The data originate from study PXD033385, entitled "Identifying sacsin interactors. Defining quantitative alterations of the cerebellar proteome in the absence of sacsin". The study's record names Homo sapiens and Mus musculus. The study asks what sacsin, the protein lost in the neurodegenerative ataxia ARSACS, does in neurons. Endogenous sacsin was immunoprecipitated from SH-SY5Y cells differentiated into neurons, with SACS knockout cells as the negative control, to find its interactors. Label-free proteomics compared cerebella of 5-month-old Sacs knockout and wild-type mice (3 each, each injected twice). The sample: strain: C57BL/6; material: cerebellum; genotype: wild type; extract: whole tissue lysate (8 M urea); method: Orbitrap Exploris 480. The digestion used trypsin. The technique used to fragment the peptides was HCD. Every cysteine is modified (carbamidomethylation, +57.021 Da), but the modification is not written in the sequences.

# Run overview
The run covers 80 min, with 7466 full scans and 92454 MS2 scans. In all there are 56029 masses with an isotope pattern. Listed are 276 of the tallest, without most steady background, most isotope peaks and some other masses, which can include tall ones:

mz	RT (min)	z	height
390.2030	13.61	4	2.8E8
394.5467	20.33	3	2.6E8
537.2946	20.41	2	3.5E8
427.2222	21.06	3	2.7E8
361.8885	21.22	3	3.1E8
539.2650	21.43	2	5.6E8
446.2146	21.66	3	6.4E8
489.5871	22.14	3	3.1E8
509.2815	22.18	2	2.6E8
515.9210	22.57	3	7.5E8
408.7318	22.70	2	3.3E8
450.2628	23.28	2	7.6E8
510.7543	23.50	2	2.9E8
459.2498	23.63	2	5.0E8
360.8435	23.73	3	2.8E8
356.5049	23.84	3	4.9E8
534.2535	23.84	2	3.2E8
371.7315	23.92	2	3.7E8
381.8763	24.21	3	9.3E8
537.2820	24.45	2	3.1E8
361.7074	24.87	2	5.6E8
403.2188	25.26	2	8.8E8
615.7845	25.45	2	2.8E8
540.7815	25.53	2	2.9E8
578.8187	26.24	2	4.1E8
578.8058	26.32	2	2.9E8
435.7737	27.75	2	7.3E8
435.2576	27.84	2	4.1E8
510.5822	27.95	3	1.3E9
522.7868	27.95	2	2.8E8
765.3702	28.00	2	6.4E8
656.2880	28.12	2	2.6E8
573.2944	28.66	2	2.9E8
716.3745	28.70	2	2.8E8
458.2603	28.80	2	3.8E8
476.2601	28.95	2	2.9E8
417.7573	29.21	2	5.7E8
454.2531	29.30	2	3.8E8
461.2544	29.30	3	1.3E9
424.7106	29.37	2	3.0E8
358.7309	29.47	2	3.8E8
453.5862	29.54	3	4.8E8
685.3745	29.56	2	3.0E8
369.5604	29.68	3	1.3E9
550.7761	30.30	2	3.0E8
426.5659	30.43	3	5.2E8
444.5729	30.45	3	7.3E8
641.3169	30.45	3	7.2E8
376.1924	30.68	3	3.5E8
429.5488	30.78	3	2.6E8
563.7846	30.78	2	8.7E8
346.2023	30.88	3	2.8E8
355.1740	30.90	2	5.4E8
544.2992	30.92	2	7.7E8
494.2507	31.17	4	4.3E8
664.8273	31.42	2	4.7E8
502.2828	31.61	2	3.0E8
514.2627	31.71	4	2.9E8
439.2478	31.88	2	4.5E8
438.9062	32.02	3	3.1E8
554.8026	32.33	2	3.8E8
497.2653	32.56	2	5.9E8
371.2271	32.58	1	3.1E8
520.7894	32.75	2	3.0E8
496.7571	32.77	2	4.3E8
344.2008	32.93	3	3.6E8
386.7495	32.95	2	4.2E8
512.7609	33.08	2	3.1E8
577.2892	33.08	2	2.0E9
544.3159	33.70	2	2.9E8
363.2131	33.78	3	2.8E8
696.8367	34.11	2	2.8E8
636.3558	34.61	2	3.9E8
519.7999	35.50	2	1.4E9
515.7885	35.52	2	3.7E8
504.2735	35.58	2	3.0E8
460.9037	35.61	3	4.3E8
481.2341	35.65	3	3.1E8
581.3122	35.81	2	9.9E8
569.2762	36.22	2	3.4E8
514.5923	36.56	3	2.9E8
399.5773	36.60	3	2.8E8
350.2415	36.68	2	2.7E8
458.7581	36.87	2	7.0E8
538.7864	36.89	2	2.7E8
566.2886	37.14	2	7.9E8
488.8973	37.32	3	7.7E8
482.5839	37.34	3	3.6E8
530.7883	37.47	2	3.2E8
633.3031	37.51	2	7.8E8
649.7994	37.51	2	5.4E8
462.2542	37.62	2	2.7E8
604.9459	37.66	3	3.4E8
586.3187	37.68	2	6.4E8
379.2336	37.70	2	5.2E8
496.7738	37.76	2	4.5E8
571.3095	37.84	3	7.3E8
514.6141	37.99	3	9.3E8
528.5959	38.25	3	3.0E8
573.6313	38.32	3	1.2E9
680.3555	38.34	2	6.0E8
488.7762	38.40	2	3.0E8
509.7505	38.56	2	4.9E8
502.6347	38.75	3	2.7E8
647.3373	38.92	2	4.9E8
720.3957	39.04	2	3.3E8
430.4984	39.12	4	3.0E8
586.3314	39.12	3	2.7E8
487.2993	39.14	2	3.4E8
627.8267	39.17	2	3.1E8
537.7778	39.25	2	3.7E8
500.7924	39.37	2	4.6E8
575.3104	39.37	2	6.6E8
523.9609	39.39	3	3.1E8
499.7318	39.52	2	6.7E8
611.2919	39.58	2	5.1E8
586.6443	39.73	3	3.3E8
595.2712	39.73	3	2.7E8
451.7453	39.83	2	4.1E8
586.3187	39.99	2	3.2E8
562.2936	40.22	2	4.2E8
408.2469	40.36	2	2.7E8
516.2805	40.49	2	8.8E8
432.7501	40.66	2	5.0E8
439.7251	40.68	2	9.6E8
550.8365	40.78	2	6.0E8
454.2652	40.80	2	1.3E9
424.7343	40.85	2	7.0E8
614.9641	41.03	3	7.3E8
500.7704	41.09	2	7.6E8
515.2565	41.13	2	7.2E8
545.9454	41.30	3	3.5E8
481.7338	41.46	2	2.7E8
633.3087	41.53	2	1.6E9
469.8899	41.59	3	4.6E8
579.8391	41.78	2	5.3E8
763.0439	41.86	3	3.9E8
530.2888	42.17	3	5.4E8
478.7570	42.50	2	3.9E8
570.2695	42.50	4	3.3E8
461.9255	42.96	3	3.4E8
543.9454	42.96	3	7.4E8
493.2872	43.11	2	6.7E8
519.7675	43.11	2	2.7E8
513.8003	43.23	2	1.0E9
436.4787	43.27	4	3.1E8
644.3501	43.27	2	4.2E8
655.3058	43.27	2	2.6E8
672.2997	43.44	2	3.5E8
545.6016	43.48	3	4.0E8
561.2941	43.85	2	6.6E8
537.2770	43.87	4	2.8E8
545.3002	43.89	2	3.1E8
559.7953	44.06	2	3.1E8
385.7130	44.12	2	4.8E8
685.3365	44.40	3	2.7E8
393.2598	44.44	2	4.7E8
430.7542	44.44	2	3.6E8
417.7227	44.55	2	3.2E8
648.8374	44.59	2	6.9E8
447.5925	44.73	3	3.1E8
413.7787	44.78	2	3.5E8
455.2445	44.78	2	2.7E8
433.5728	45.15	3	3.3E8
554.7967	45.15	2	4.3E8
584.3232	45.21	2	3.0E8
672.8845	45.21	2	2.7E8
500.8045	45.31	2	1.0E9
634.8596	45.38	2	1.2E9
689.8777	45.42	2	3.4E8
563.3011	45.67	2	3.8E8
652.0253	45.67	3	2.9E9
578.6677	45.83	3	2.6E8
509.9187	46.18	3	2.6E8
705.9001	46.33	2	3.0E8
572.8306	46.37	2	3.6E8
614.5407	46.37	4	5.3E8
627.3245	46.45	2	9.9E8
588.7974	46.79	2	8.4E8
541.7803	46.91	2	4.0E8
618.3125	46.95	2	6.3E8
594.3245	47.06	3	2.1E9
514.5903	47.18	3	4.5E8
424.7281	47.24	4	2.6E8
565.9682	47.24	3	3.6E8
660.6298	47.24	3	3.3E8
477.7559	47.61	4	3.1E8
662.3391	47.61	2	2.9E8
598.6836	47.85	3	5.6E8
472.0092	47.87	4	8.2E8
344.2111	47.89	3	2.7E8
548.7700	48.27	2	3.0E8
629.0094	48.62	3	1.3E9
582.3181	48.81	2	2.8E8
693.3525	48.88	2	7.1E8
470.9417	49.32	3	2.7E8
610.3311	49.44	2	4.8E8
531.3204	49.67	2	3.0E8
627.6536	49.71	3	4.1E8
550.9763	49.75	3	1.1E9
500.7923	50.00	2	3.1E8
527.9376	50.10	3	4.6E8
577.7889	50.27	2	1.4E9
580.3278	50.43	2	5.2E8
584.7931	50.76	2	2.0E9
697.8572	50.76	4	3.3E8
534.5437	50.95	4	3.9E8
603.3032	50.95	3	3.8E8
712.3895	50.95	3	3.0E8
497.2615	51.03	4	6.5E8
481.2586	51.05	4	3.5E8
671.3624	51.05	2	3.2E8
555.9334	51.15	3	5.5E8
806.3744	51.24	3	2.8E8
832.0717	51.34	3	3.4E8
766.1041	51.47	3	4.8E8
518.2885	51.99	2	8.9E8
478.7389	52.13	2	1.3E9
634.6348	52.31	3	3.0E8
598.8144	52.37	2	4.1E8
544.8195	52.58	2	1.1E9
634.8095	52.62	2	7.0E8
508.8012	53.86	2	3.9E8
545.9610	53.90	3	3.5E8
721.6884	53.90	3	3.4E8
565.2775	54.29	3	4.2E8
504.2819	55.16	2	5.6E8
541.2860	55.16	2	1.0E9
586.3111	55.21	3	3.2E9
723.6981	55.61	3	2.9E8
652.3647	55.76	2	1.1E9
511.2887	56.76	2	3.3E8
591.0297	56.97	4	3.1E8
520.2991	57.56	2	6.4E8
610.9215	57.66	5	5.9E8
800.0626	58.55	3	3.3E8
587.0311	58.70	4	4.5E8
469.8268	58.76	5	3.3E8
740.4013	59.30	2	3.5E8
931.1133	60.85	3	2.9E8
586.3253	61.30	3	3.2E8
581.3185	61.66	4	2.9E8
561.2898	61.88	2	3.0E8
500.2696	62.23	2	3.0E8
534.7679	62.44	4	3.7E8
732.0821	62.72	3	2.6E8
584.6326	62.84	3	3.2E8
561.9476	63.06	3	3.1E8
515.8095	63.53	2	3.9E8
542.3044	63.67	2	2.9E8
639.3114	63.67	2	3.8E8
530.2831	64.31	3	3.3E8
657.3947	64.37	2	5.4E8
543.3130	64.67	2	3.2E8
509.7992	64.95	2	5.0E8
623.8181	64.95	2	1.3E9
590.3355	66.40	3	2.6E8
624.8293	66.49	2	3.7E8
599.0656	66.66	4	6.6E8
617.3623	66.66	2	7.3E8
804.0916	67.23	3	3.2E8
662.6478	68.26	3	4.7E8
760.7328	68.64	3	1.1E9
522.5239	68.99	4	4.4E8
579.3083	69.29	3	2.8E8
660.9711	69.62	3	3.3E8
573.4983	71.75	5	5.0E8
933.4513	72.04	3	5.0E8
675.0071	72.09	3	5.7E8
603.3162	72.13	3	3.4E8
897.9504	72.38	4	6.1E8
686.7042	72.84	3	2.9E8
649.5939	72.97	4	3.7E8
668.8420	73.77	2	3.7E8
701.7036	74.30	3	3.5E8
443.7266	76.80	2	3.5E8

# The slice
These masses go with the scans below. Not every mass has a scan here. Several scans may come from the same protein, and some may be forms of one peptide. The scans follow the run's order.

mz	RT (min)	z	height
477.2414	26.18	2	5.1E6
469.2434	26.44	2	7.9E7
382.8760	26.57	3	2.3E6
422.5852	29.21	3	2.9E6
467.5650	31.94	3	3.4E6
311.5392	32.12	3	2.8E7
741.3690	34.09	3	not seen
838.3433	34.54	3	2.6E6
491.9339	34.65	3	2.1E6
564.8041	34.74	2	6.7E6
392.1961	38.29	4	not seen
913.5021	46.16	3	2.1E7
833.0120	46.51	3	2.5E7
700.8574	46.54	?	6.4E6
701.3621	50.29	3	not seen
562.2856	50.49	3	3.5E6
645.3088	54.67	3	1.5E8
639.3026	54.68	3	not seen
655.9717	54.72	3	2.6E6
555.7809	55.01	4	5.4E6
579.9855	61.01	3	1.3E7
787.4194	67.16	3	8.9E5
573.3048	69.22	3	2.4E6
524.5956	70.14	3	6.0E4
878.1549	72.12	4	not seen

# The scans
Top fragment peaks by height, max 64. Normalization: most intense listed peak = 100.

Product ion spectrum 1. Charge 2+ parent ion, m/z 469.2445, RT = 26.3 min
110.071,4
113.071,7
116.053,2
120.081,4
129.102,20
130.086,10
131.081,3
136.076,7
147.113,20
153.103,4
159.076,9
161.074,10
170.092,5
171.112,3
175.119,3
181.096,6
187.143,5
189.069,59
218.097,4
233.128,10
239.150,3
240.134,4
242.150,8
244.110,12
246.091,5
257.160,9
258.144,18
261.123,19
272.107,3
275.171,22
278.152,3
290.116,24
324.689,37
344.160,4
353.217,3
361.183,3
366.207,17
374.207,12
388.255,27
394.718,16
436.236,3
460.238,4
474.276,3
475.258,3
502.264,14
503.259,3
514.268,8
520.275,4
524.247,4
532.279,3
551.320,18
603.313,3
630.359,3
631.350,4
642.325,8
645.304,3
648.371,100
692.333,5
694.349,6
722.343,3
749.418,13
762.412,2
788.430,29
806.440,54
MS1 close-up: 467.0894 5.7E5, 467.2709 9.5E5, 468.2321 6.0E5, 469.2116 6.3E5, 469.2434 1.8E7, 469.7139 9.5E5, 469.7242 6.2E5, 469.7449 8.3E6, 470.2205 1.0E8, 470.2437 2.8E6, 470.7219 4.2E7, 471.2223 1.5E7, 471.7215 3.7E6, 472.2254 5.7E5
Putative IDs: {"MGTPYLQK": "near certain"}
Fragment assignments: y1-H2O 129.10 | y1-NH3 130.09 | internal GT-CO 131.08 | immonium Y 136.08 | y1 147.11 | internal GT 159.08 | a2 161.07 | b2 189.07 | internal PY-CO 233.13 | internal LQ 242.15 | y2-H2O 257.16 | y2-NH3 258.14 | internal PY 261.12 | b3-H2O 272.11 | y2 275.17 | b3 290.12 | y5²⁺ 324.69 | y6-H2O²⁺ 366.21 | internal PYL 374.21 | y3 388.26 | y7-H2O²⁺ 394.72 | precursor-H2O²⁺ 460.24 | internal TPYL 475.26 | internal PYLQ 502.26 | y4 551.32 | y5-NH3 631.35 | b6-H2O 645.30 | y5 648.37 | y6 749.42 | y7-H2O 788.43 | y7 806.44

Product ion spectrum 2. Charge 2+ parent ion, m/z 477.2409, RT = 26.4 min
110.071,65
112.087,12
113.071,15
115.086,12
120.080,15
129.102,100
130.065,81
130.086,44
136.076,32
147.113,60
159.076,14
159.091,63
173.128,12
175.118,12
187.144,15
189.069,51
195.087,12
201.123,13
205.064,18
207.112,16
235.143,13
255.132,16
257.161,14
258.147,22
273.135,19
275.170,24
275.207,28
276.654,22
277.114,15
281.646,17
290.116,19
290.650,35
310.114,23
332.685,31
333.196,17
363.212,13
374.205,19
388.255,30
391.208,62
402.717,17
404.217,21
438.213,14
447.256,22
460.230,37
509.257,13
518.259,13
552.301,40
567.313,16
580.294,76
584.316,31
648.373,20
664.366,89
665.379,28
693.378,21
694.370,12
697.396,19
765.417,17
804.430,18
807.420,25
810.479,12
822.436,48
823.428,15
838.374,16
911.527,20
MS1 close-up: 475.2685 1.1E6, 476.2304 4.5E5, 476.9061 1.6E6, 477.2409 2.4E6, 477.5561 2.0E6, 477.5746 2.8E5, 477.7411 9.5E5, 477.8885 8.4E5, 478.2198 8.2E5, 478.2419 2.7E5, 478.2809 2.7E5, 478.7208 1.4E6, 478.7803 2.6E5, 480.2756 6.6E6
Against scan 1, this peptide measures about 15.99 Da heavier. The peaks in common include that scan's b2, b3, y1, y2 and y3. Moved by the same mass, divided by the ion's charge: that scan's y5 to 664.37, y5²⁺ to 332.69, y6 to 765.42, y7 to 822.44.
Putative IDs: {"MGTP(+15.99)YLQK": "toss-up"}
Fragment assignments: y1-H2O 129.10 | y1-NH3 130.09 | immonium Y 136.08 | y1 147.11 | b2 189.07 | y2-H2O 257.16 | y2-NH3 258.15 | y2 275.17 | b3 290.12 | y5²⁺ 332.69 | y6-H2O²⁺ 374.21 | y3 388.26 | y7-H2O²⁺ 402.72 | internal P(+15.99)YLQ 518.26 | y5 664.37 | y6 765.42 | y7-H2O 804.43 | y7 822.44

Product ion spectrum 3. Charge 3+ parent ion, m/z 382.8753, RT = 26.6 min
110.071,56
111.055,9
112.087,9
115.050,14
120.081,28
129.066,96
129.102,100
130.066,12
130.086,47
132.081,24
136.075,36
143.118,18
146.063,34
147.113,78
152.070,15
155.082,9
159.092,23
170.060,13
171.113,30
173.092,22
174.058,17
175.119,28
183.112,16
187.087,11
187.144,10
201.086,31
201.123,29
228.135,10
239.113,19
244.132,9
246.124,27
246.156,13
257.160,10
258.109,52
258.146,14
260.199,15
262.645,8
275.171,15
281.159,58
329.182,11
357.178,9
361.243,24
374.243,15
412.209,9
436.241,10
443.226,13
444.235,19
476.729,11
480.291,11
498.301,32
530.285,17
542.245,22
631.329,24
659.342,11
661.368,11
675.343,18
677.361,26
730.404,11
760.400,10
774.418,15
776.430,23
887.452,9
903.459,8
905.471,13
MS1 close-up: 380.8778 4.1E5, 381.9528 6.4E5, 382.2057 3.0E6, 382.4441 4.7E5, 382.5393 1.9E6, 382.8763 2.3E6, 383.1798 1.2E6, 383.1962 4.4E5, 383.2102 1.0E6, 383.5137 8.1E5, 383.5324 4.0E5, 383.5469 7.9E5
Putative IDs: unidentified

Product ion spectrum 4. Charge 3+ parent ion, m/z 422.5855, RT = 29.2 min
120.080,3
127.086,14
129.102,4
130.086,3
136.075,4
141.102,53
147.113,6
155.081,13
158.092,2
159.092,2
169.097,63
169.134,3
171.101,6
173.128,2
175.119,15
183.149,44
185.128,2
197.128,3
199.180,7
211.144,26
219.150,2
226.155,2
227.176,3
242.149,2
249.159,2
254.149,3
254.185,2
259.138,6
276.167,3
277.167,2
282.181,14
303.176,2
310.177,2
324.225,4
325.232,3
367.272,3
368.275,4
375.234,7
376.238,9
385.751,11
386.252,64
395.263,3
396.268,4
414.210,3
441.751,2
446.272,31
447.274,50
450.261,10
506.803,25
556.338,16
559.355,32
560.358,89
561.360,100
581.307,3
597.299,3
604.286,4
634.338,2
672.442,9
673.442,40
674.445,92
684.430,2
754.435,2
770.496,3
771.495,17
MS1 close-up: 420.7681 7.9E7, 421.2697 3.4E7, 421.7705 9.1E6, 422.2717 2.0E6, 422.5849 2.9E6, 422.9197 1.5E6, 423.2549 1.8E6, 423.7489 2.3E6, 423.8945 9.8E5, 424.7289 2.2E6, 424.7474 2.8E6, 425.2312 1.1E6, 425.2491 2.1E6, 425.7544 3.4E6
Putative IDs: {"GPVLQLNNVRR": "very likely"}
Fragment assignments: a2 127.09 | b2 155.08 | y1-NH3 158.09 | y1 175.12 | a3 226.16 | b3 254.15 | y7-NH3²⁺ 441.75 | y7²⁺ 450.26 | y8²⁺ 506.80 | y9²⁺ 556.34 | y6-NH3 754.44

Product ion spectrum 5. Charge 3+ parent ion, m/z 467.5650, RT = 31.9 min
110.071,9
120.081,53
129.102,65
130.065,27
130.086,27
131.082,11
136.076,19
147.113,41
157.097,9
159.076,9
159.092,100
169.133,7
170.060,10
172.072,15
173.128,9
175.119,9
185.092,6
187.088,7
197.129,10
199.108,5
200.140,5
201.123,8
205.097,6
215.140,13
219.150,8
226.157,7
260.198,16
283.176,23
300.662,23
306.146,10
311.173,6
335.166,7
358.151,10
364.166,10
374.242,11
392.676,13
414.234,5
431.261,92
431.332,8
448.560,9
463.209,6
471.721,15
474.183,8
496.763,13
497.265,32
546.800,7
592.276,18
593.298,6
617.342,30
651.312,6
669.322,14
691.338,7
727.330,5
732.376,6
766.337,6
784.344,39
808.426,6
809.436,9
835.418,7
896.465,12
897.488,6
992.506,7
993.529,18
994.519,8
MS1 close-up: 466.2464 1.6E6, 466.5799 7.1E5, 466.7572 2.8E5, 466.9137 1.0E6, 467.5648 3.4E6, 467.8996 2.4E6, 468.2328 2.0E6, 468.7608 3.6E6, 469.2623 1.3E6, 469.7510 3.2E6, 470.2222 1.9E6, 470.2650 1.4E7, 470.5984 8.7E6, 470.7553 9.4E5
Putative IDs: {"GGTLKD(-18.01)DDWGNIK": "long shot", "GGTLKDD(-18.01)DWGNIK": "long shot", "GGT(-18.01)LKDDDWGNIK": "long shot"}
The doubt is over which residue is modified.
Fragment assignments, assuming the first: y1-H2O 129.10 | y1-NH3 130.09 | internal GT-CO 131.08 | y1 147.11 | internal GT 159.08 | immonium W 159.09 | internal GN 172.07 | internal TL-H2O 197.13 | internal TL 215.14 | y2 260.20 | y5-NH3²⁺ 300.66 | b4-H2O 311.17 | b7²⁺ 335.17 | internal WGN 358.15 | y3 374.24 | b8²⁺ 392.68 | y4-NH3 414.23 | y4 431.26 | y12³⁺ 448.56 | y10²⁺ 593.30 | y5 617.34 | b7-H2O 651.31 | b7 669.32 | y6 732.38 | b8-H2O 766.34 | b8 784.34

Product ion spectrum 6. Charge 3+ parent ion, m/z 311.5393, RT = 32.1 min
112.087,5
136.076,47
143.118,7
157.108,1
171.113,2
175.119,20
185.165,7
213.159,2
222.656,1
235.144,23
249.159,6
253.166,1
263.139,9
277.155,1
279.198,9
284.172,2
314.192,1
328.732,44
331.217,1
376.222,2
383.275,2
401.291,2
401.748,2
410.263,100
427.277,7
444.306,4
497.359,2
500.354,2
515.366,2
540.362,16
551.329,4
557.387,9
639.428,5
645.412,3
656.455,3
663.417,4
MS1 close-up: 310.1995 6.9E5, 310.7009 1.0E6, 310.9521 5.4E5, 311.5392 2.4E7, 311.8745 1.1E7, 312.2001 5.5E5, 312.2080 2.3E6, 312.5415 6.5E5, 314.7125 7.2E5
Putative IDs: {"IYVLLRR": "very likely"}
Fragment assignments: immonium R-NH3 112.09 | immonium Y 136.08 | y1-H2O 157.11 | y1 175.12 | internal VL-CO 185.17 | internal VL 213.16 | y3²⁺ 222.66 | internal YV-CO 235.14 | a2 249.16 | internal YV 263.14 | b2 277.16 | y4²⁺ 279.20 | y2-NH3 314.19 | y5²⁺ 328.73 | y2 331.22 | b3 376.22 | internal LLR 383.28 | y6-NH3²⁺ 401.75 | y6²⁺ 410.26 | y3-NH3 427.28 | y3 444.31 | y4-NH3 540.36 | y4 557.39 | y5-NH3 639.43 | y5 656.46

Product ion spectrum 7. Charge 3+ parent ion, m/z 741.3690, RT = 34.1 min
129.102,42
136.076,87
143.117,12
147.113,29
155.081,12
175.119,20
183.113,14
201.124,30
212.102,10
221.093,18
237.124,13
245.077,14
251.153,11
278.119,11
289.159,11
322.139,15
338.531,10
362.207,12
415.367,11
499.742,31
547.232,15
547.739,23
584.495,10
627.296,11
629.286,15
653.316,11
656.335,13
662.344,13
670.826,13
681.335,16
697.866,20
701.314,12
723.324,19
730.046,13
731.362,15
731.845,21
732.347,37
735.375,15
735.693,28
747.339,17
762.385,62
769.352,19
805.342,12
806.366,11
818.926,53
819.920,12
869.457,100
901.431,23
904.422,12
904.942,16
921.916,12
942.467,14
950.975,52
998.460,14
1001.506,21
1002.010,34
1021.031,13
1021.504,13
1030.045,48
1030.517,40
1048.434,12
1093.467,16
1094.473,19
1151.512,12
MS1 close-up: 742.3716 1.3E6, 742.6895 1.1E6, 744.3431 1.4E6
Putative IDs: {"YGTYTLENEHLNRLQSQR": "very likely"}
Fragment assignments: immonium Y 136.08 | y1 175.12 | b2 221.09 | b3 322.14 | y11²⁺ 697.87 | precursor-NH3³⁺ 735.69 | y12²⁺ 762.39 | y13²⁺ 818.93 | y14²⁺ 869.46 | y15-NH3²⁺ 942.47 | y15²⁺ 950.98 | y16²⁺ 1001.51 | y16²⁺ M+1 1002.01 | y17-NH3²⁺ 1021.50

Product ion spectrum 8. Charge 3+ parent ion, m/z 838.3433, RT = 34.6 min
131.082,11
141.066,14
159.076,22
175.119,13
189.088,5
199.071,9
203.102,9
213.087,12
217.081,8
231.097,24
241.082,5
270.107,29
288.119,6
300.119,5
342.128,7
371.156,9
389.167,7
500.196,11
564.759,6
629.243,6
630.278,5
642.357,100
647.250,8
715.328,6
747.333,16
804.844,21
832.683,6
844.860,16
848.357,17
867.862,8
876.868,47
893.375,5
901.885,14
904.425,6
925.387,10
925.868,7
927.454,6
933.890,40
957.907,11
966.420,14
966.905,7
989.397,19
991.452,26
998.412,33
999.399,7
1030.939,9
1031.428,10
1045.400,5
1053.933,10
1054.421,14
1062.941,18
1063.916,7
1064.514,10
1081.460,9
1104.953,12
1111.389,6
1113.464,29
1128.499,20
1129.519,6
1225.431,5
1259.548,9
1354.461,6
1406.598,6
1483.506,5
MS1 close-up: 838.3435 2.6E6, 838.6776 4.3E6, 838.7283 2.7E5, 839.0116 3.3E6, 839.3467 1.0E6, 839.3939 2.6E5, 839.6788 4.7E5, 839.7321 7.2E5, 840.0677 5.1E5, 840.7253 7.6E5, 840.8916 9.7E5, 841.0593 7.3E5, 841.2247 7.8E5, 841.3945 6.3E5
Putative IDs: {"ASETEENGSDSFMHSM(+15.99)DPQLER": "near certain"}
Fragment assignments: a2 131.08 | b2-H2O 141.07 | b2 159.08 | y1 175.12 | internal SE-CO 189.09 | internal SE-H2O 199.07 | internal ET-CO 203.10 | internal DP 213.09 | internal SE 217.08 | internal ET 231.10 | b3-H2O 270.11 | b3 288.12 | b4-H2O 371.16 | b4 389.17 | b5-H2O 500.20 | y9²⁺ 564.76 | b6-H2O 629.24 | y10²⁺ 630.28 | y5 642.36 | b6 647.25 | y12-CH4SO²⁺ 715.33 | y12²⁺ 747.33 | y13²⁺ 804.84 | y14²⁺ 848.36 | y15-H2O²⁺ 867.86 | y15²⁺ 876.87 | y7 904.43 | y16-NH3²⁺ 925.39 | y8-CH4SO 927.45 | y16²⁺ 933.89 | y17-H2O²⁺ 989.40 | y8 991.45 | y17²⁺ 998.41 | y18-CH4SO²⁺ 1030.94 | y18-H2O²⁺ 1053.93 | y18-NH3²⁺ 1054.42 | y18²⁺ 1062.94 | y9-CH4SO 1064.51 | y19-CH4SO²⁺ 1081.46 | y19-NH3²⁺ 1104.95 | y19²⁺ 1113.46 | y9 1128.50 | y10 1259.55

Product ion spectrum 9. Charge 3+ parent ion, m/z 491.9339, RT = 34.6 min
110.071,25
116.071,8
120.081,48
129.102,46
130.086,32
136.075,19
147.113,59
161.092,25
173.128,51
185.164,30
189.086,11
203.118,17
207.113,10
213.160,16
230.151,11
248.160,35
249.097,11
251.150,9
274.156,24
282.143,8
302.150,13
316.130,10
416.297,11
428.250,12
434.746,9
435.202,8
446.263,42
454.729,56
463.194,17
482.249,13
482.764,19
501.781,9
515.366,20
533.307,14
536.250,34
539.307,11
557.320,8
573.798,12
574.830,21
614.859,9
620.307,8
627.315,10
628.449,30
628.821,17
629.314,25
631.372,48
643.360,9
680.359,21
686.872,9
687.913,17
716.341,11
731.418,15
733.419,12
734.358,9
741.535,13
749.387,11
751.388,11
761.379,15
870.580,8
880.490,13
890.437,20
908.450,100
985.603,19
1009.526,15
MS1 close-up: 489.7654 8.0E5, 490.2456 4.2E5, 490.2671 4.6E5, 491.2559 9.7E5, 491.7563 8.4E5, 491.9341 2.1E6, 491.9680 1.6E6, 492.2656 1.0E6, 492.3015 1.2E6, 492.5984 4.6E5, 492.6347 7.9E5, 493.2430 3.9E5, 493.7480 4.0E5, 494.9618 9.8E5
Putative IDs: {"TSGN(+0.98)QDEILVIRK": "likely", "TSGNQ(+0.98)DEILVIRK": "long shot"}
The doubt is over which residue is modified.
Fragment assignments, assuming the first: y1-H2O 129.10 | y1-NH3 130.09 | y1 147.11 | a2 161.09 | b2 189.09 | y3 416.30 | y4 515.37 | y5 628.45 | y11²⁺ 643.36 | y12²⁺ 686.87 | y6 741.54 | y7 870.58 | y8 985.60

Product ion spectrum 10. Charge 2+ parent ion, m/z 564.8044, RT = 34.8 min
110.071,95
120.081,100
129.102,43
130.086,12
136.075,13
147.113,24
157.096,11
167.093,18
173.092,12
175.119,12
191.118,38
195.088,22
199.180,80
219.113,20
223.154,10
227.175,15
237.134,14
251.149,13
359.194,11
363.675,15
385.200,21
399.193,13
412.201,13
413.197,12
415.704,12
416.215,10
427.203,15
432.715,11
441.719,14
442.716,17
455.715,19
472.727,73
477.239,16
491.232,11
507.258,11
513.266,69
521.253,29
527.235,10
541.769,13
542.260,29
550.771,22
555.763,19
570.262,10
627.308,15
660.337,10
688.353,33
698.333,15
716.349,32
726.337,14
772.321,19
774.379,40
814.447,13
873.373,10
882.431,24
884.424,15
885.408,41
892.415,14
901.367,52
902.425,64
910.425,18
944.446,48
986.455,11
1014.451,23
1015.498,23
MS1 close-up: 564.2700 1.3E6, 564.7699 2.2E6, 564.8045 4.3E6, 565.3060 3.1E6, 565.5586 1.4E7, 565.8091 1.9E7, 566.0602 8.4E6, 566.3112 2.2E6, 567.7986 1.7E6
Putative IDs: {"IIQFNPGPDK": "near certain"}
Fragment assignments: immonium F 120.08 | y1-H2O 129.10 | y1-NH3 130.09 | y1 147.11 | a2 199.18 | b2 227.18 | y3 359.19 | y4-NH3 399.19 | y4 416.22 | y8-H2O²⁺ 442.72 | y5 513.27 | y6 627.31 | y7 774.38 | y8-H2O 884.42 | y8-NH3 885.41 | y8 902.43

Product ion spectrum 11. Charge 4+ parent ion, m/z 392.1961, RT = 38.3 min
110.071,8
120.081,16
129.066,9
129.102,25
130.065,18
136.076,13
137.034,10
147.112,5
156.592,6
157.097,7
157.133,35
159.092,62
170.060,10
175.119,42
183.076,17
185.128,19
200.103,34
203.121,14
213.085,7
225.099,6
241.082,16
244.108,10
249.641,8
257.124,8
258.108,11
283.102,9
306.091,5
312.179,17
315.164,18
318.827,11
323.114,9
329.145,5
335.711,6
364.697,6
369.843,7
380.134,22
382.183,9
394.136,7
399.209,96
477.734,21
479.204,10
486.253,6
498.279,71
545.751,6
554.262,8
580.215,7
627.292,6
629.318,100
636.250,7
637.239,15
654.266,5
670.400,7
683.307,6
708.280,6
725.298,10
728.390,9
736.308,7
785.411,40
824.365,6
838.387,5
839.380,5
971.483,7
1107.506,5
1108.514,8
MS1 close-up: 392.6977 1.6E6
Putative IDs: {"LAQE(-18.01)NGWGVMVSHR": "very likely"}
Fragment assignments: immonium H 110.07 | internal GV-CO 129.10 | y2²⁺ 156.59 | internal GV 157.10 | a2 157.13 | immonium W 159.09 | y1 175.12 | b2 185.13 | internal AQ 200.10 | internal SH 225.10 | internal GW 244.11 | y4²⁺ 249.64 | internal E(-18.01)NG 283.10 | y2 312.18 | y5²⁺ 315.16 | y6²⁺ 364.70 | y3-NH3 382.18 | y3 399.21 | y8-NH3²⁺ 477.73 | y8²⁺ 486.25 | y4 498.28 | y11²⁺ 627.29 | y5 629.32 | y6 728.39 | y7 785.41 | b8 838.39 | y8 971.48

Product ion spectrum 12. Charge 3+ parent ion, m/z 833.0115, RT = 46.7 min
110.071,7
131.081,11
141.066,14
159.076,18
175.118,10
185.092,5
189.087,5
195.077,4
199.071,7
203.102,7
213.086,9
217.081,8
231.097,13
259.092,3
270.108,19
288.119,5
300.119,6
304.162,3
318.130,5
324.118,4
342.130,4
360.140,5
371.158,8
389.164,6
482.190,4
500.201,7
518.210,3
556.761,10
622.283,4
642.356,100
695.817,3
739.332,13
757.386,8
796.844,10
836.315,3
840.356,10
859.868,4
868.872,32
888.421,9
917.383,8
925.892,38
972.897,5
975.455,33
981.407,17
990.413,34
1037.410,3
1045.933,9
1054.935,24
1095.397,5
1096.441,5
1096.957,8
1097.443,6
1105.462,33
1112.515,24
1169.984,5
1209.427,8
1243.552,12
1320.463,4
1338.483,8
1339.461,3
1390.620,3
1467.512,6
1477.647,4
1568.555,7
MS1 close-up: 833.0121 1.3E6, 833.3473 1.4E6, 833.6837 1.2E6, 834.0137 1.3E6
Relative to scan 8, the neutral mass is about 16.00 Da lighter. Shared peaks include that scan's b2, b3, b4, y1 and y5. Moved by the same mass, divided by the ion's charge: scan 8's y7 to 888.42, y8 to 975.46, y9 to 1112.52, y9²⁺ to 556.76, y10 to 1243.55.
Putative IDs: {"ASETEENGSDSFMHSMDPQLER": "near certain"}
Fragment assignments: immonium H 110.07 | a2 131.08 | b2-H2O 141.07 | b2 159.08 | y1 175.12 | internal DP-CO 185.09 | internal SE-CO 189.09 | internal SE-H2O 199.07 | internal ET-CO 203.10 | internal DP 213.09 | internal SE 217.08 | internal ET 231.10 | internal EE 259.09 | b3-H2O 270.11 | b3 288.12 | internal SET-H2O 300.12 | y2 304.16 | internal SET 318.13 | internal ETE-H2O 342.13 | internal ETE 360.14 | b4-H2O 371.16 | b4 389.16 | b5-H2O 500.20 | b5 518.21 | y9²⁺ 556.76 | y10²⁺ 622.28 | y5 642.36 | y11²⁺ 695.82 | y12²⁺ 739.33 | y6 757.39 | y13²⁺ 796.84 | y14²⁺ 840.36 | y15-H2O²⁺ 859.87 | y15²⁺ 868.87 | y7 888.42 | y16-NH3²⁺ 917.38 | y16²⁺ 925.89 | y8 975.46 | y17-H2O²⁺ 981.41 | y17²⁺ 990.41 | y18-H2O²⁺ 1045.93 | y18²⁺ 1054.94 | y19-H2O²⁺ 1096.44 | y19-NH3²⁺ 1096.96 | b20²⁺ 1097.44 | y19²⁺ 1105.46 | y9 1112.52 | y20²⁺ 1169.98 | y10 1243.55 | y11 1390.62 | y12 1477.65

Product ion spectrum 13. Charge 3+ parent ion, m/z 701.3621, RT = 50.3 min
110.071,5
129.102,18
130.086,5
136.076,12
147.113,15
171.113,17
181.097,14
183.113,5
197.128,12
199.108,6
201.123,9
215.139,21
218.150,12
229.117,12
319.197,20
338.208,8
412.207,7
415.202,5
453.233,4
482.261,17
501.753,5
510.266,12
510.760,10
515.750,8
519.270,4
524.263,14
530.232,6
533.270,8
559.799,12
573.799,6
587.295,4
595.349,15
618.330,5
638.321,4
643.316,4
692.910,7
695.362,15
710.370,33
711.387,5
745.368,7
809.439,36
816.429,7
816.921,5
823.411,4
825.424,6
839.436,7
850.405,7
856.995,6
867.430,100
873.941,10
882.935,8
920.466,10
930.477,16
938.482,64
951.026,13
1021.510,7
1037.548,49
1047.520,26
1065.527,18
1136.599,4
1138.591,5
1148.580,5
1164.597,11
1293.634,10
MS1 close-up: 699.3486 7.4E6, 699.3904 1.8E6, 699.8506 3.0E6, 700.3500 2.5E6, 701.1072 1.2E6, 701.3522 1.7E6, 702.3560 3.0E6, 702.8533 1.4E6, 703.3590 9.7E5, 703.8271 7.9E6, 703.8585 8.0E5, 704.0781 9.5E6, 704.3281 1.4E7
Putative IDs: {"(-18.01)-EILDSRGNPTVEVDLYTAK": "long shot"}
Fragment assignments: y1-H2O 129.10 | y1-NH3 130.09 | immonium Y 136.08 | y1 147.11 | internal PT-CO 171.11 | internal PT-H2O 181.10 | a2 197.13 | internal PT 199.11 | y2-NH3 201.12 | y2 218.15 | internal LD 229.12 | y3 319.20 | b3 338.21 | internal SRGN 415.20 | b4 453.23 | y4 482.26 | y9-H2O²⁺ 510.27 | y9-NH3²⁺ 510.76 | y9²⁺ 519.27 | b10-H2O²⁺ 524.26 | b10²⁺ 533.27 | b11-H2O²⁺ 573.80 | y5 595.35 | y11²⁺ 618.33 | b12-H2O²⁺ 638.32 | precursor-H2O³⁺ 695.36 | y6 710.37 | b14-H2O²⁺ 745.37 | y7 809.44 | y15-H2O²⁺ 816.43 | y15-NH3²⁺ 816.92 | y15²⁺ 825.42 | a8 839.44 | b8-NH3 850.41 | b8 867.43 | y16-H2O²⁺ 873.94 | y16²⁺ 882.94 | y8-H2O 920.47 | y17-H2O²⁺ 930.48 | y8 938.48 | y9 1037.55 | b10-H2O 1047.52 | b10 1065.53 | a11 1136.60 | y10 1138.59 | b11 1164.60 | b12 1293.63

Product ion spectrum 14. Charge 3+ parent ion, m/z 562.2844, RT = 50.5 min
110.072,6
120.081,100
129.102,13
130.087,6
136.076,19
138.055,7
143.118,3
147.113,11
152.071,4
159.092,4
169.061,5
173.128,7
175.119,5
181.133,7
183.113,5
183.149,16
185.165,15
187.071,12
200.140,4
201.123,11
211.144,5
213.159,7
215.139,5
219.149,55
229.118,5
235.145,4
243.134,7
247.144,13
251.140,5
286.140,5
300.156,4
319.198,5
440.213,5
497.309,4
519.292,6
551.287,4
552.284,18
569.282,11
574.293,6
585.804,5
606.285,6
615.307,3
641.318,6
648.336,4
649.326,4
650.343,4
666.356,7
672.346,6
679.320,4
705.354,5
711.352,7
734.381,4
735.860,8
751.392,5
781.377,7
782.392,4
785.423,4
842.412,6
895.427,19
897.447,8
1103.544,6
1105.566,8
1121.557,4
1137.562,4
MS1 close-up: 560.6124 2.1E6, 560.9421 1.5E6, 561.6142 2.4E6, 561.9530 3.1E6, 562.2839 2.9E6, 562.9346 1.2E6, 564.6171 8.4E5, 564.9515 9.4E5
Putative IDs: {"EGSLQALFQHGGDVAR": "very likely"}
Fragment assignments: immonium H 110.07 | immonium F 120.08 | b2-H2O 169.06 | y1 175.12 | b2 187.07 | internal DVA 286.14 | y6 574.29 | y11²⁺ 585.80 | y12-NH3²⁺ 641.32 | y7 711.35

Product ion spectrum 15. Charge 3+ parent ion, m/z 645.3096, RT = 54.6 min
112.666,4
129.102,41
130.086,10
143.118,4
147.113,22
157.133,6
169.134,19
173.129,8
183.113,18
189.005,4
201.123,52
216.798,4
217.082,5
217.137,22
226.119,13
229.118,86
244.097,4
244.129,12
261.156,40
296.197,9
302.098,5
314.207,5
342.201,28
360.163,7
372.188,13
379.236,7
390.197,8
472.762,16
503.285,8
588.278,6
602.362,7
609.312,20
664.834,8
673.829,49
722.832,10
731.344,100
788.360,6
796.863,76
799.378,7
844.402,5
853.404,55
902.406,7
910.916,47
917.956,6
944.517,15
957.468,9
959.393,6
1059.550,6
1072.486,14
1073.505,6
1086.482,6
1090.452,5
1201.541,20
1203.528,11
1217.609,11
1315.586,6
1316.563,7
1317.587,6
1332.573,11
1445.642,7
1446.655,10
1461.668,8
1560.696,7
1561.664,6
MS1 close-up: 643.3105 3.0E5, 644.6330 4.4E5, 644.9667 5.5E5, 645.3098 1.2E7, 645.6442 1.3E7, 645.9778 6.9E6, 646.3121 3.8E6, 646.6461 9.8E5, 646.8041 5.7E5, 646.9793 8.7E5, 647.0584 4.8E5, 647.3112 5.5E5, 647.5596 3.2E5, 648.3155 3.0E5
Putative IDs: {"LDLMDEGTDARDVLENK": "near certain"}
Fragment assignments: y1-H2O 129.10 | y1-NH3 130.09 | y1 147.11 | a2 201.12 | internal TD 217.08 | b2 229.12 | y2-NH3 244.13 | y2 261.16 | internal DEG 302.10 | a3 314.21 | b3 342.20 | y3-H2O 372.19 | y3 390.20 | y8²⁺ 472.76 | y4 503.29 | y11²⁺ 609.31 | y12²⁺ 673.83 | y13-NH3²⁺ 722.83 | y13²⁺ 731.34 | y14-NH3²⁺ 788.36 | y14²⁺ 796.86 | y15-H2O²⁺ 844.40 | y15²⁺ 853.40 | y16-NH3²⁺ 902.41 | y16²⁺ 910.92 | y8 944.52 | y9 1059.55 | y11 1217.61 | b12 1332.57 | y13 1461.67

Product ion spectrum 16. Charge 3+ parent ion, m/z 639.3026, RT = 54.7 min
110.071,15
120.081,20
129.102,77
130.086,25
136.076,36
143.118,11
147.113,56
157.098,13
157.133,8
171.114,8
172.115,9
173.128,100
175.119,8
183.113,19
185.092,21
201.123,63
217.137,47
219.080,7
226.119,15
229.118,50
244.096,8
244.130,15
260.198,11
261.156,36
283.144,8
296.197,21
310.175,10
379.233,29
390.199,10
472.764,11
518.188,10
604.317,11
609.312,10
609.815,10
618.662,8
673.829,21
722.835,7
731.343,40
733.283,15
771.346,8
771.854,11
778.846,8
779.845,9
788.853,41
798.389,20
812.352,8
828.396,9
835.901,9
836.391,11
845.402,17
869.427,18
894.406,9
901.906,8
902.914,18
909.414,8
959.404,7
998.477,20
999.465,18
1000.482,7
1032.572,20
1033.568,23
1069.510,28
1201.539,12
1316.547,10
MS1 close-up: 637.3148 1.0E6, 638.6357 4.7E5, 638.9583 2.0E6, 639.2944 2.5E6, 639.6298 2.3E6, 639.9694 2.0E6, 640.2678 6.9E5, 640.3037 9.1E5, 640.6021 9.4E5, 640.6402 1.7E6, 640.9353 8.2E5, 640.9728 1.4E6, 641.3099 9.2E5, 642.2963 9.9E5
Putative IDs: {"LDLMD(-18.01)EGTDARDVLENK": "long shot", "LD(-18.01)LMDEGTDARDVLENK": "long shot"}
The doubt is over which residue is modified.
Fragment assignments, assuming the first: y1-H2O 129.10 | y1-NH3 130.09 | y1 147.11 | a2 201.12 | b2 229.12 | y2-NH3 244.13 | y2 261.16 | y3 390.20 | y8²⁺ 472.76 | y11²⁺ 609.31 | y11²⁺ M+1 609.82 | y12²⁺ 673.83 | y14-H2O²⁺ 778.85 | b15²⁺ 828.40 | y15-NH3²⁺ 835.90 | y16²⁺ 901.91

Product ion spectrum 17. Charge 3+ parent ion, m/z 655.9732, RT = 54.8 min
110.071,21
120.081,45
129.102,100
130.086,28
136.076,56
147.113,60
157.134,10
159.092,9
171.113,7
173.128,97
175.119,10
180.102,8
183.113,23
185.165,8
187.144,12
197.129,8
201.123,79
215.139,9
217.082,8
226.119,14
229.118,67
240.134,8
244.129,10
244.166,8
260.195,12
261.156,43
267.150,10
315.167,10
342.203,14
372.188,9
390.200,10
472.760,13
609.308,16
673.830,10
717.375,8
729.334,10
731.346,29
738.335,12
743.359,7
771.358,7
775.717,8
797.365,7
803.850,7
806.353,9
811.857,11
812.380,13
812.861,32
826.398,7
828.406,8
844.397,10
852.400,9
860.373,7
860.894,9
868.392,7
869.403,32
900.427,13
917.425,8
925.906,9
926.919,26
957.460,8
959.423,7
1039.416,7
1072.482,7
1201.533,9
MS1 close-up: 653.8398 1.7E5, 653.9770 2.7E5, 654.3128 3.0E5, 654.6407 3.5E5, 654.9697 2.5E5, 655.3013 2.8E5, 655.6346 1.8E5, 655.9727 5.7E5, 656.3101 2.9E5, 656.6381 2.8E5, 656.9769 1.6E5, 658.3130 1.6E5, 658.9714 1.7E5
Against scan 15, this peptide measures about 31.99 Da heavier. Shared peaks include that scan's b3, y1, y2, y3, y8²⁺, y11²⁺, y12²⁺ and y13²⁺. Shifted by that mass, divided by the ion's charge: scan 15's y14²⁺ to 812.86, y15²⁺ to 869.40, y16²⁺ to 926.92.
Putative IDs: {"LDLM(+31.99)DEGTDARDVLENK": "very likely"}
Fragment assignments: y1-H2O 129.10 | y1-NH3 130.09 | y1 147.11 | a2 201.12 | internal TD 217.08 | b2 229.12 | y2-NH3 244.13 | y2 261.16 | b3 342.20 | y3-H2O 372.19 | y3 390.20 | y8²⁺ 472.76 | y11²⁺ 609.31 | y12²⁺ 673.83 | y6 717.38 | y13²⁺ 731.35 | y14-H2O²⁺ 803.85 | y14²⁺ 812.86 | y15-NH3²⁺ 860.89 | y15²⁺ 869.40 | y16²⁺ 926.92

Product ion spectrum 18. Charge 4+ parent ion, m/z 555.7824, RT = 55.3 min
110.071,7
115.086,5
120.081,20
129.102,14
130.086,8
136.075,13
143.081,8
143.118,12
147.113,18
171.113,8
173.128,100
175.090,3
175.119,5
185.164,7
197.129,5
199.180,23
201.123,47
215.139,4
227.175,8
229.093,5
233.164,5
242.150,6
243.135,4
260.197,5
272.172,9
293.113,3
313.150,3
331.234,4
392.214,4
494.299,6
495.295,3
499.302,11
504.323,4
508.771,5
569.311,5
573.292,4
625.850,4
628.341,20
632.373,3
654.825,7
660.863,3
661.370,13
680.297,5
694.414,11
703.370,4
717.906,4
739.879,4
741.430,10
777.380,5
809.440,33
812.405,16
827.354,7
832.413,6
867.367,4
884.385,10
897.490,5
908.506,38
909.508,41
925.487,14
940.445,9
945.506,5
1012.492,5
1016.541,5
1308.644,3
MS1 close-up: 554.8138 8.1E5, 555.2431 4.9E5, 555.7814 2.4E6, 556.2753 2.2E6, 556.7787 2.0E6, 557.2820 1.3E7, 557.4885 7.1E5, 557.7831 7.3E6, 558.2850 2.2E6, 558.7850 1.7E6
Putative IDs: {"AAVPSGASTGIYEALELRDGDK": "very likely"}
Fragment assignments: a2 115.09 | y1-H2O 129.10 | y1-NH3 130.09 | immonium Y 136.08 | b2 143.08 | y1 147.11 | b3 242.15 | y9²⁺ 508.77 | y10²⁺ 573.29 | y11²⁺ 654.83 | y6 703.37 | y13²⁺ 739.88 | y7 832.41 | y8 945.51 | y9 1016.54 | y11 1308.64

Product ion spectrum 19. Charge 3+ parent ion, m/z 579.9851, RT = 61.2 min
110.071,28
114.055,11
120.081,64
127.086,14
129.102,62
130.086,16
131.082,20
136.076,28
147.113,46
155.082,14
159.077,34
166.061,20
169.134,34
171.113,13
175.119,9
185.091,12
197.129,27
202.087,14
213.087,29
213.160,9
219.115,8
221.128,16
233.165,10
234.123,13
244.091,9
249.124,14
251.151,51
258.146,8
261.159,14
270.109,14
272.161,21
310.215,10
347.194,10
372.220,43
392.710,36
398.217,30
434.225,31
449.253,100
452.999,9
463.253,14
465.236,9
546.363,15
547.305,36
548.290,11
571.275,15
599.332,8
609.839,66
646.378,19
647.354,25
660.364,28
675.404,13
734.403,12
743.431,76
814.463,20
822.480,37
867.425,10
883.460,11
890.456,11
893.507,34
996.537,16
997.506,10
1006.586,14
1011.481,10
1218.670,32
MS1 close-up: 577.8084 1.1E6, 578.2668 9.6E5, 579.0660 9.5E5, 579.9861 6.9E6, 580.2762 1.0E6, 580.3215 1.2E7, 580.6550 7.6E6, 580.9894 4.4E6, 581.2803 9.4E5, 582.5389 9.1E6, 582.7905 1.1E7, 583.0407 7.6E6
Putative IDs: {"TGLFTPDLAFEATVKK": "near certain"}
Fragment assignments: immonium F 120.08 | y1-H2O 129.10 | y1-NH3 130.09 | a2 131.08 | y1 147.11 | b2 159.08 | b3 272.16 | y5 546.36 | y11²⁺ 609.84 | y12²⁺ 660.36 | y6 675.40 | y7 822.48 | y8 893.51 | y9 1006.59 | y11 1218.67

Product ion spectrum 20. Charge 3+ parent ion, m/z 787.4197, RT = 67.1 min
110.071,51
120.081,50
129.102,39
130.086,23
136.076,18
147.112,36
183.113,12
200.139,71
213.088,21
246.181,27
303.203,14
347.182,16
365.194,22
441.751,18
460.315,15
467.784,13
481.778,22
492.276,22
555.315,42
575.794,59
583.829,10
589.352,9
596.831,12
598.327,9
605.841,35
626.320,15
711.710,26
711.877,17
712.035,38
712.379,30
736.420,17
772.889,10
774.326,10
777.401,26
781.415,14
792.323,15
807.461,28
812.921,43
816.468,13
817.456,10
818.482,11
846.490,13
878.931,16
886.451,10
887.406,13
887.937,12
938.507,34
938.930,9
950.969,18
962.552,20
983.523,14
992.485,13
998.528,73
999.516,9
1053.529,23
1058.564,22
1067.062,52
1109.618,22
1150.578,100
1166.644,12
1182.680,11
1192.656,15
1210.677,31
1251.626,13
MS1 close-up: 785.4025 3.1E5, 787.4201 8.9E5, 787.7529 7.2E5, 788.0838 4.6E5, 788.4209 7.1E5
Putative IDs: {"NIHGIRTGLFTPDMAFETIVK": "near certain"}
Fragment assignments: immonium H 110.07 | immonium F 120.08 | y1-H2O 129.10 | y1-NH3 130.09 | y1 147.11 | a2 200.14 | internal PD 213.09 | y2 246.18 | b3-H2O 347.18 | b3 365.19 | y4 460.32 | b9²⁺ 481.78 | b10²⁺ 555.32 | y10²⁺ 575.79 | y5 589.35 | b11-H2O²⁺ 596.83 | b11²⁺ 605.84 | y11²⁺ 626.32 | y19³⁺ 711.71 | b13²⁺ 711.88 | y6 736.42 | b14²⁺ 777.40 | precursor-H2O³⁺ 781.42 | y7 807.46 | b15²⁺ 812.92 | b16²⁺ 886.45 | y8 938.51 | b17²⁺ 950.97 | b9 962.55 | b18-H2O²⁺ 992.49 | y18²⁺ 998.53 | y9 1053.53 | y19-NH3²⁺ 1058.56 | y19²⁺ 1067.06 | b10 1109.62 | y10 1150.58 | a11 1182.68 | b11-H2O 1192.66 | b11 1210.68 | y11 1251.63

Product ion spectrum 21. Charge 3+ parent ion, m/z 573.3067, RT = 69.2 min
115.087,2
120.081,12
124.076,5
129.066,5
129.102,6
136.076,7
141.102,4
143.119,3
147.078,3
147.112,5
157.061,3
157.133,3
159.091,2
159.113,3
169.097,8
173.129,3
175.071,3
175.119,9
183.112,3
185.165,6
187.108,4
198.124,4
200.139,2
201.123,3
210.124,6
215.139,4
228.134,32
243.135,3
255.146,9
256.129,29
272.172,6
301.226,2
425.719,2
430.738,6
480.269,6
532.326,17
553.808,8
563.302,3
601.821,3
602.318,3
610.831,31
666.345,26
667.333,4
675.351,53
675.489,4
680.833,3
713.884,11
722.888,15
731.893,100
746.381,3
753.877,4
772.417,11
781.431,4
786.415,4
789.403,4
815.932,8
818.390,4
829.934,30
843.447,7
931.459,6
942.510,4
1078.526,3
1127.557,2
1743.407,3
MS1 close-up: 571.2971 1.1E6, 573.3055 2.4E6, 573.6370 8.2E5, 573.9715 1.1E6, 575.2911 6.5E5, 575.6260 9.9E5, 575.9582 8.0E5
Putative IDs: {"SSVLE(-18.01)NFVGRDFLPR": "likely", "SS(-18.01)VLENFVGRDFLPR": "long shot"}
The doubt is over which residue is modified.
Fragment assignments, assuming the first: immonium F 120.08 | a2 147.08 | b2-H2O 157.06 | internal SV-CO 159.11 | internal SV-H2O 169.10 | b2 175.07 | y1 175.12 | internal SV 187.11 | y2-NH3 255.15 | b3-H2O 256.13 | y2 272.17 | y7²⁺ 430.74 | y8²⁺ 480.27 | y4 532.33 | y9²⁺ 553.81 | y10-H2O²⁺ 601.82 | y10-NH3²⁺ 602.32 | y10²⁺ 610.83 | y11²⁺ 666.35 | b12²⁺ 667.33 | y12-H2O²⁺ 713.88 | y12²⁺ 722.89 | y13²⁺ 772.42 | y6-NH3 786.42 | y14²⁺ 815.93 | y7-NH3 843.45 | y8-NH3 942.51

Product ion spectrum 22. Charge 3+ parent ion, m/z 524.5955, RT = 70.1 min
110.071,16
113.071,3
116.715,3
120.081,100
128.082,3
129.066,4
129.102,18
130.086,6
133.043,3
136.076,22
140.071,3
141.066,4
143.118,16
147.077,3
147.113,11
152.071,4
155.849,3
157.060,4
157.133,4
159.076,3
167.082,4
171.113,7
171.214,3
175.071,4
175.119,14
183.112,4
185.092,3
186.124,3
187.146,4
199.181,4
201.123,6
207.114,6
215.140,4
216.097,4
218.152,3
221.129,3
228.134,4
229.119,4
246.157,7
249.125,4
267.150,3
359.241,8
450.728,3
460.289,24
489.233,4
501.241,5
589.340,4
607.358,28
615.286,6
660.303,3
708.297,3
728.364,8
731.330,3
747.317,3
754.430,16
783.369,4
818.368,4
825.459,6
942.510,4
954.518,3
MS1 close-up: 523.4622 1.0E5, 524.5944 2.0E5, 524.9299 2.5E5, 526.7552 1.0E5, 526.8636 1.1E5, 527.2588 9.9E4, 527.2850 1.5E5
Putative IDs: {"SSTNVEEAFFTLAR": "near certain"}
Fragment assignments: immonium F 120.08 | a2 147.08 | b2-H2O 157.06 | b2 175.07 | y1 175.12 | internal TL-CO 187.15 | internal VE-CO 201.12 | internal TL 215.14 | internal TN 216.10 | internal FT-CO 221.13 | internal VE 229.12 | y2 246.16 | internal FT 249.13 | y3 359.24 | y4 460.29 | b5 489.23 | y5-H2O 589.34 | y5 607.36 | b7 747.32 | y6 754.43 | y7 825.46 | y8 954.52

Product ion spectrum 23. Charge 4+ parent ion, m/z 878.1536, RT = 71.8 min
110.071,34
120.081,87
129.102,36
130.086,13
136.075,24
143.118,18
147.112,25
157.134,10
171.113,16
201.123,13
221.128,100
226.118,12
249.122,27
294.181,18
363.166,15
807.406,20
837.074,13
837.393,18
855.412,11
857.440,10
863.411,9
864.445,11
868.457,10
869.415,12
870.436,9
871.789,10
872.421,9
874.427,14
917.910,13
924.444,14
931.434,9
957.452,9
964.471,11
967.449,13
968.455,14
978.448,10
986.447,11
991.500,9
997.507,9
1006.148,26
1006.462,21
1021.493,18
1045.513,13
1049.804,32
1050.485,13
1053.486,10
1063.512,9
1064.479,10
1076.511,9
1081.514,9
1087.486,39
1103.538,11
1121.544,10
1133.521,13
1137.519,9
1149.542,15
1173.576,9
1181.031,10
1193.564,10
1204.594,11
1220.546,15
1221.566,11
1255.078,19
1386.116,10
Putative IDs: {"TFNMDEYVGLPRDHPESYHSFMWNNFFK isolated at M+1": "very likely"}
Fragment assignments: immonium H 110.07 | immonium F 120.08 | y1-H2O 129.10 | y1-NH3 130.09 | immonium Y 136.08 | internal GL-CO 143.12 | y1 147.11 | internal GL 171.11 | y3²⁺ 221.13 | b2 249.12 | y2 294.18 | b3 363.17 | y6 855.41 | y22³⁺ 924.44 | y23³⁺ 967.45 | y7 986.45 | y26³⁺ 1087.49 | y8 1133.52 | y9 1220.55 | y20²⁺ 1255.08

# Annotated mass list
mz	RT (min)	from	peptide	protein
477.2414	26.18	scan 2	MGTP(+15.99)YLQK (uncertain)	Dnm1, if the peptide is right
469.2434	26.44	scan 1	MGTPYLQK	Dnm1
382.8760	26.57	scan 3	unassigned	-
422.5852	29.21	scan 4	GPVLQLNNVRR	Mcam
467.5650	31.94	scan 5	GGTLKD(-18.01)DDWGNIK (site uncertain)	Usp14
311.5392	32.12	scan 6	IYVLLRR	Erh
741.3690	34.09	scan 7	YGTYTLENEHLNRLQSQR	Vti1b
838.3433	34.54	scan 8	ASETEENGSDSFMHSM(+15.99)DPQLER	Dnm1
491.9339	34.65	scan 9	TSGN(+0.98)QDEILVIRK (site uncertain)	Dnm1
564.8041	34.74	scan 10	IIQFNPGPDK	Gnpda1
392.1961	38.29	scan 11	LAQE(-18.01)NGWGVMVSHR	Eno2
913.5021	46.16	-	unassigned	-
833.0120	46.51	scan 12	ASETEENGSDSFMHSMDPQLER	Dnm1
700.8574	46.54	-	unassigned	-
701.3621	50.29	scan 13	(-18.01)-EILDSRGNPTVEVDLYTAK (only a guess)	Eno2, if the peptide is right
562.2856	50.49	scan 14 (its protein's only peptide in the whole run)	EGSLQALFQHGGDVAR	Rnf31 (rests on one peptide)
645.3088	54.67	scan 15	LDLMDEGTDARDVLENK	Dnm1 (or a close relative)
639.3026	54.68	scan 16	LDLMD(-18.01)EGTDARDVLENK (only a guess)	Dnm1 (or a close relative), if the peptide is right
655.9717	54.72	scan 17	LDLM(+31.99)DEGTDARDVLENK	Dnm1 (or a close relative)
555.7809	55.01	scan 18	AAVPSGASTGIYEALELRDGDK	Eno2 (or a close relative)
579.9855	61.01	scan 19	TGLFTPDLAFEATVKK	a variant or close relative of Dnm1
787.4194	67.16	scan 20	NIHGIRTGLFTPDMAFETIVK	Dnm1
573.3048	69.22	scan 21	SSVLE(-18.01)NFVGRDFLPR (uncertain)	Dnm1 (or a close relative), if the peptide is right
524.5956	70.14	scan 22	SSTNVEEAFFTLAR	Rab8b
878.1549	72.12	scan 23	TFNMDEYVGLPRDHPESYHSFMWNNFFK isolated at M+1	Gnpda1

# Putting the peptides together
- Scans 1, 8, 9, 12, 15, 17, 19 and 20: 6 peptides of Dynamin-1 (Dnm1, P39053) or of its close relatives. Scans 2, 16 and 21 may belong here too.
- Scans 10 and 23: 2 peptides of Glucosamine-6-phosphate deaminase 1 (Gnpda1, O88958). These scans cover residues 24-33 and 68-95 of its 289 residues.
- Scans 11 and 18: 2 peptides of Gamma-enolase (Eno2, P17183). These scans cover residues 33-54 and 359-372 of its 434 residues. 1 of the peptides could also come from a close relative. Scan 13 may belong here too.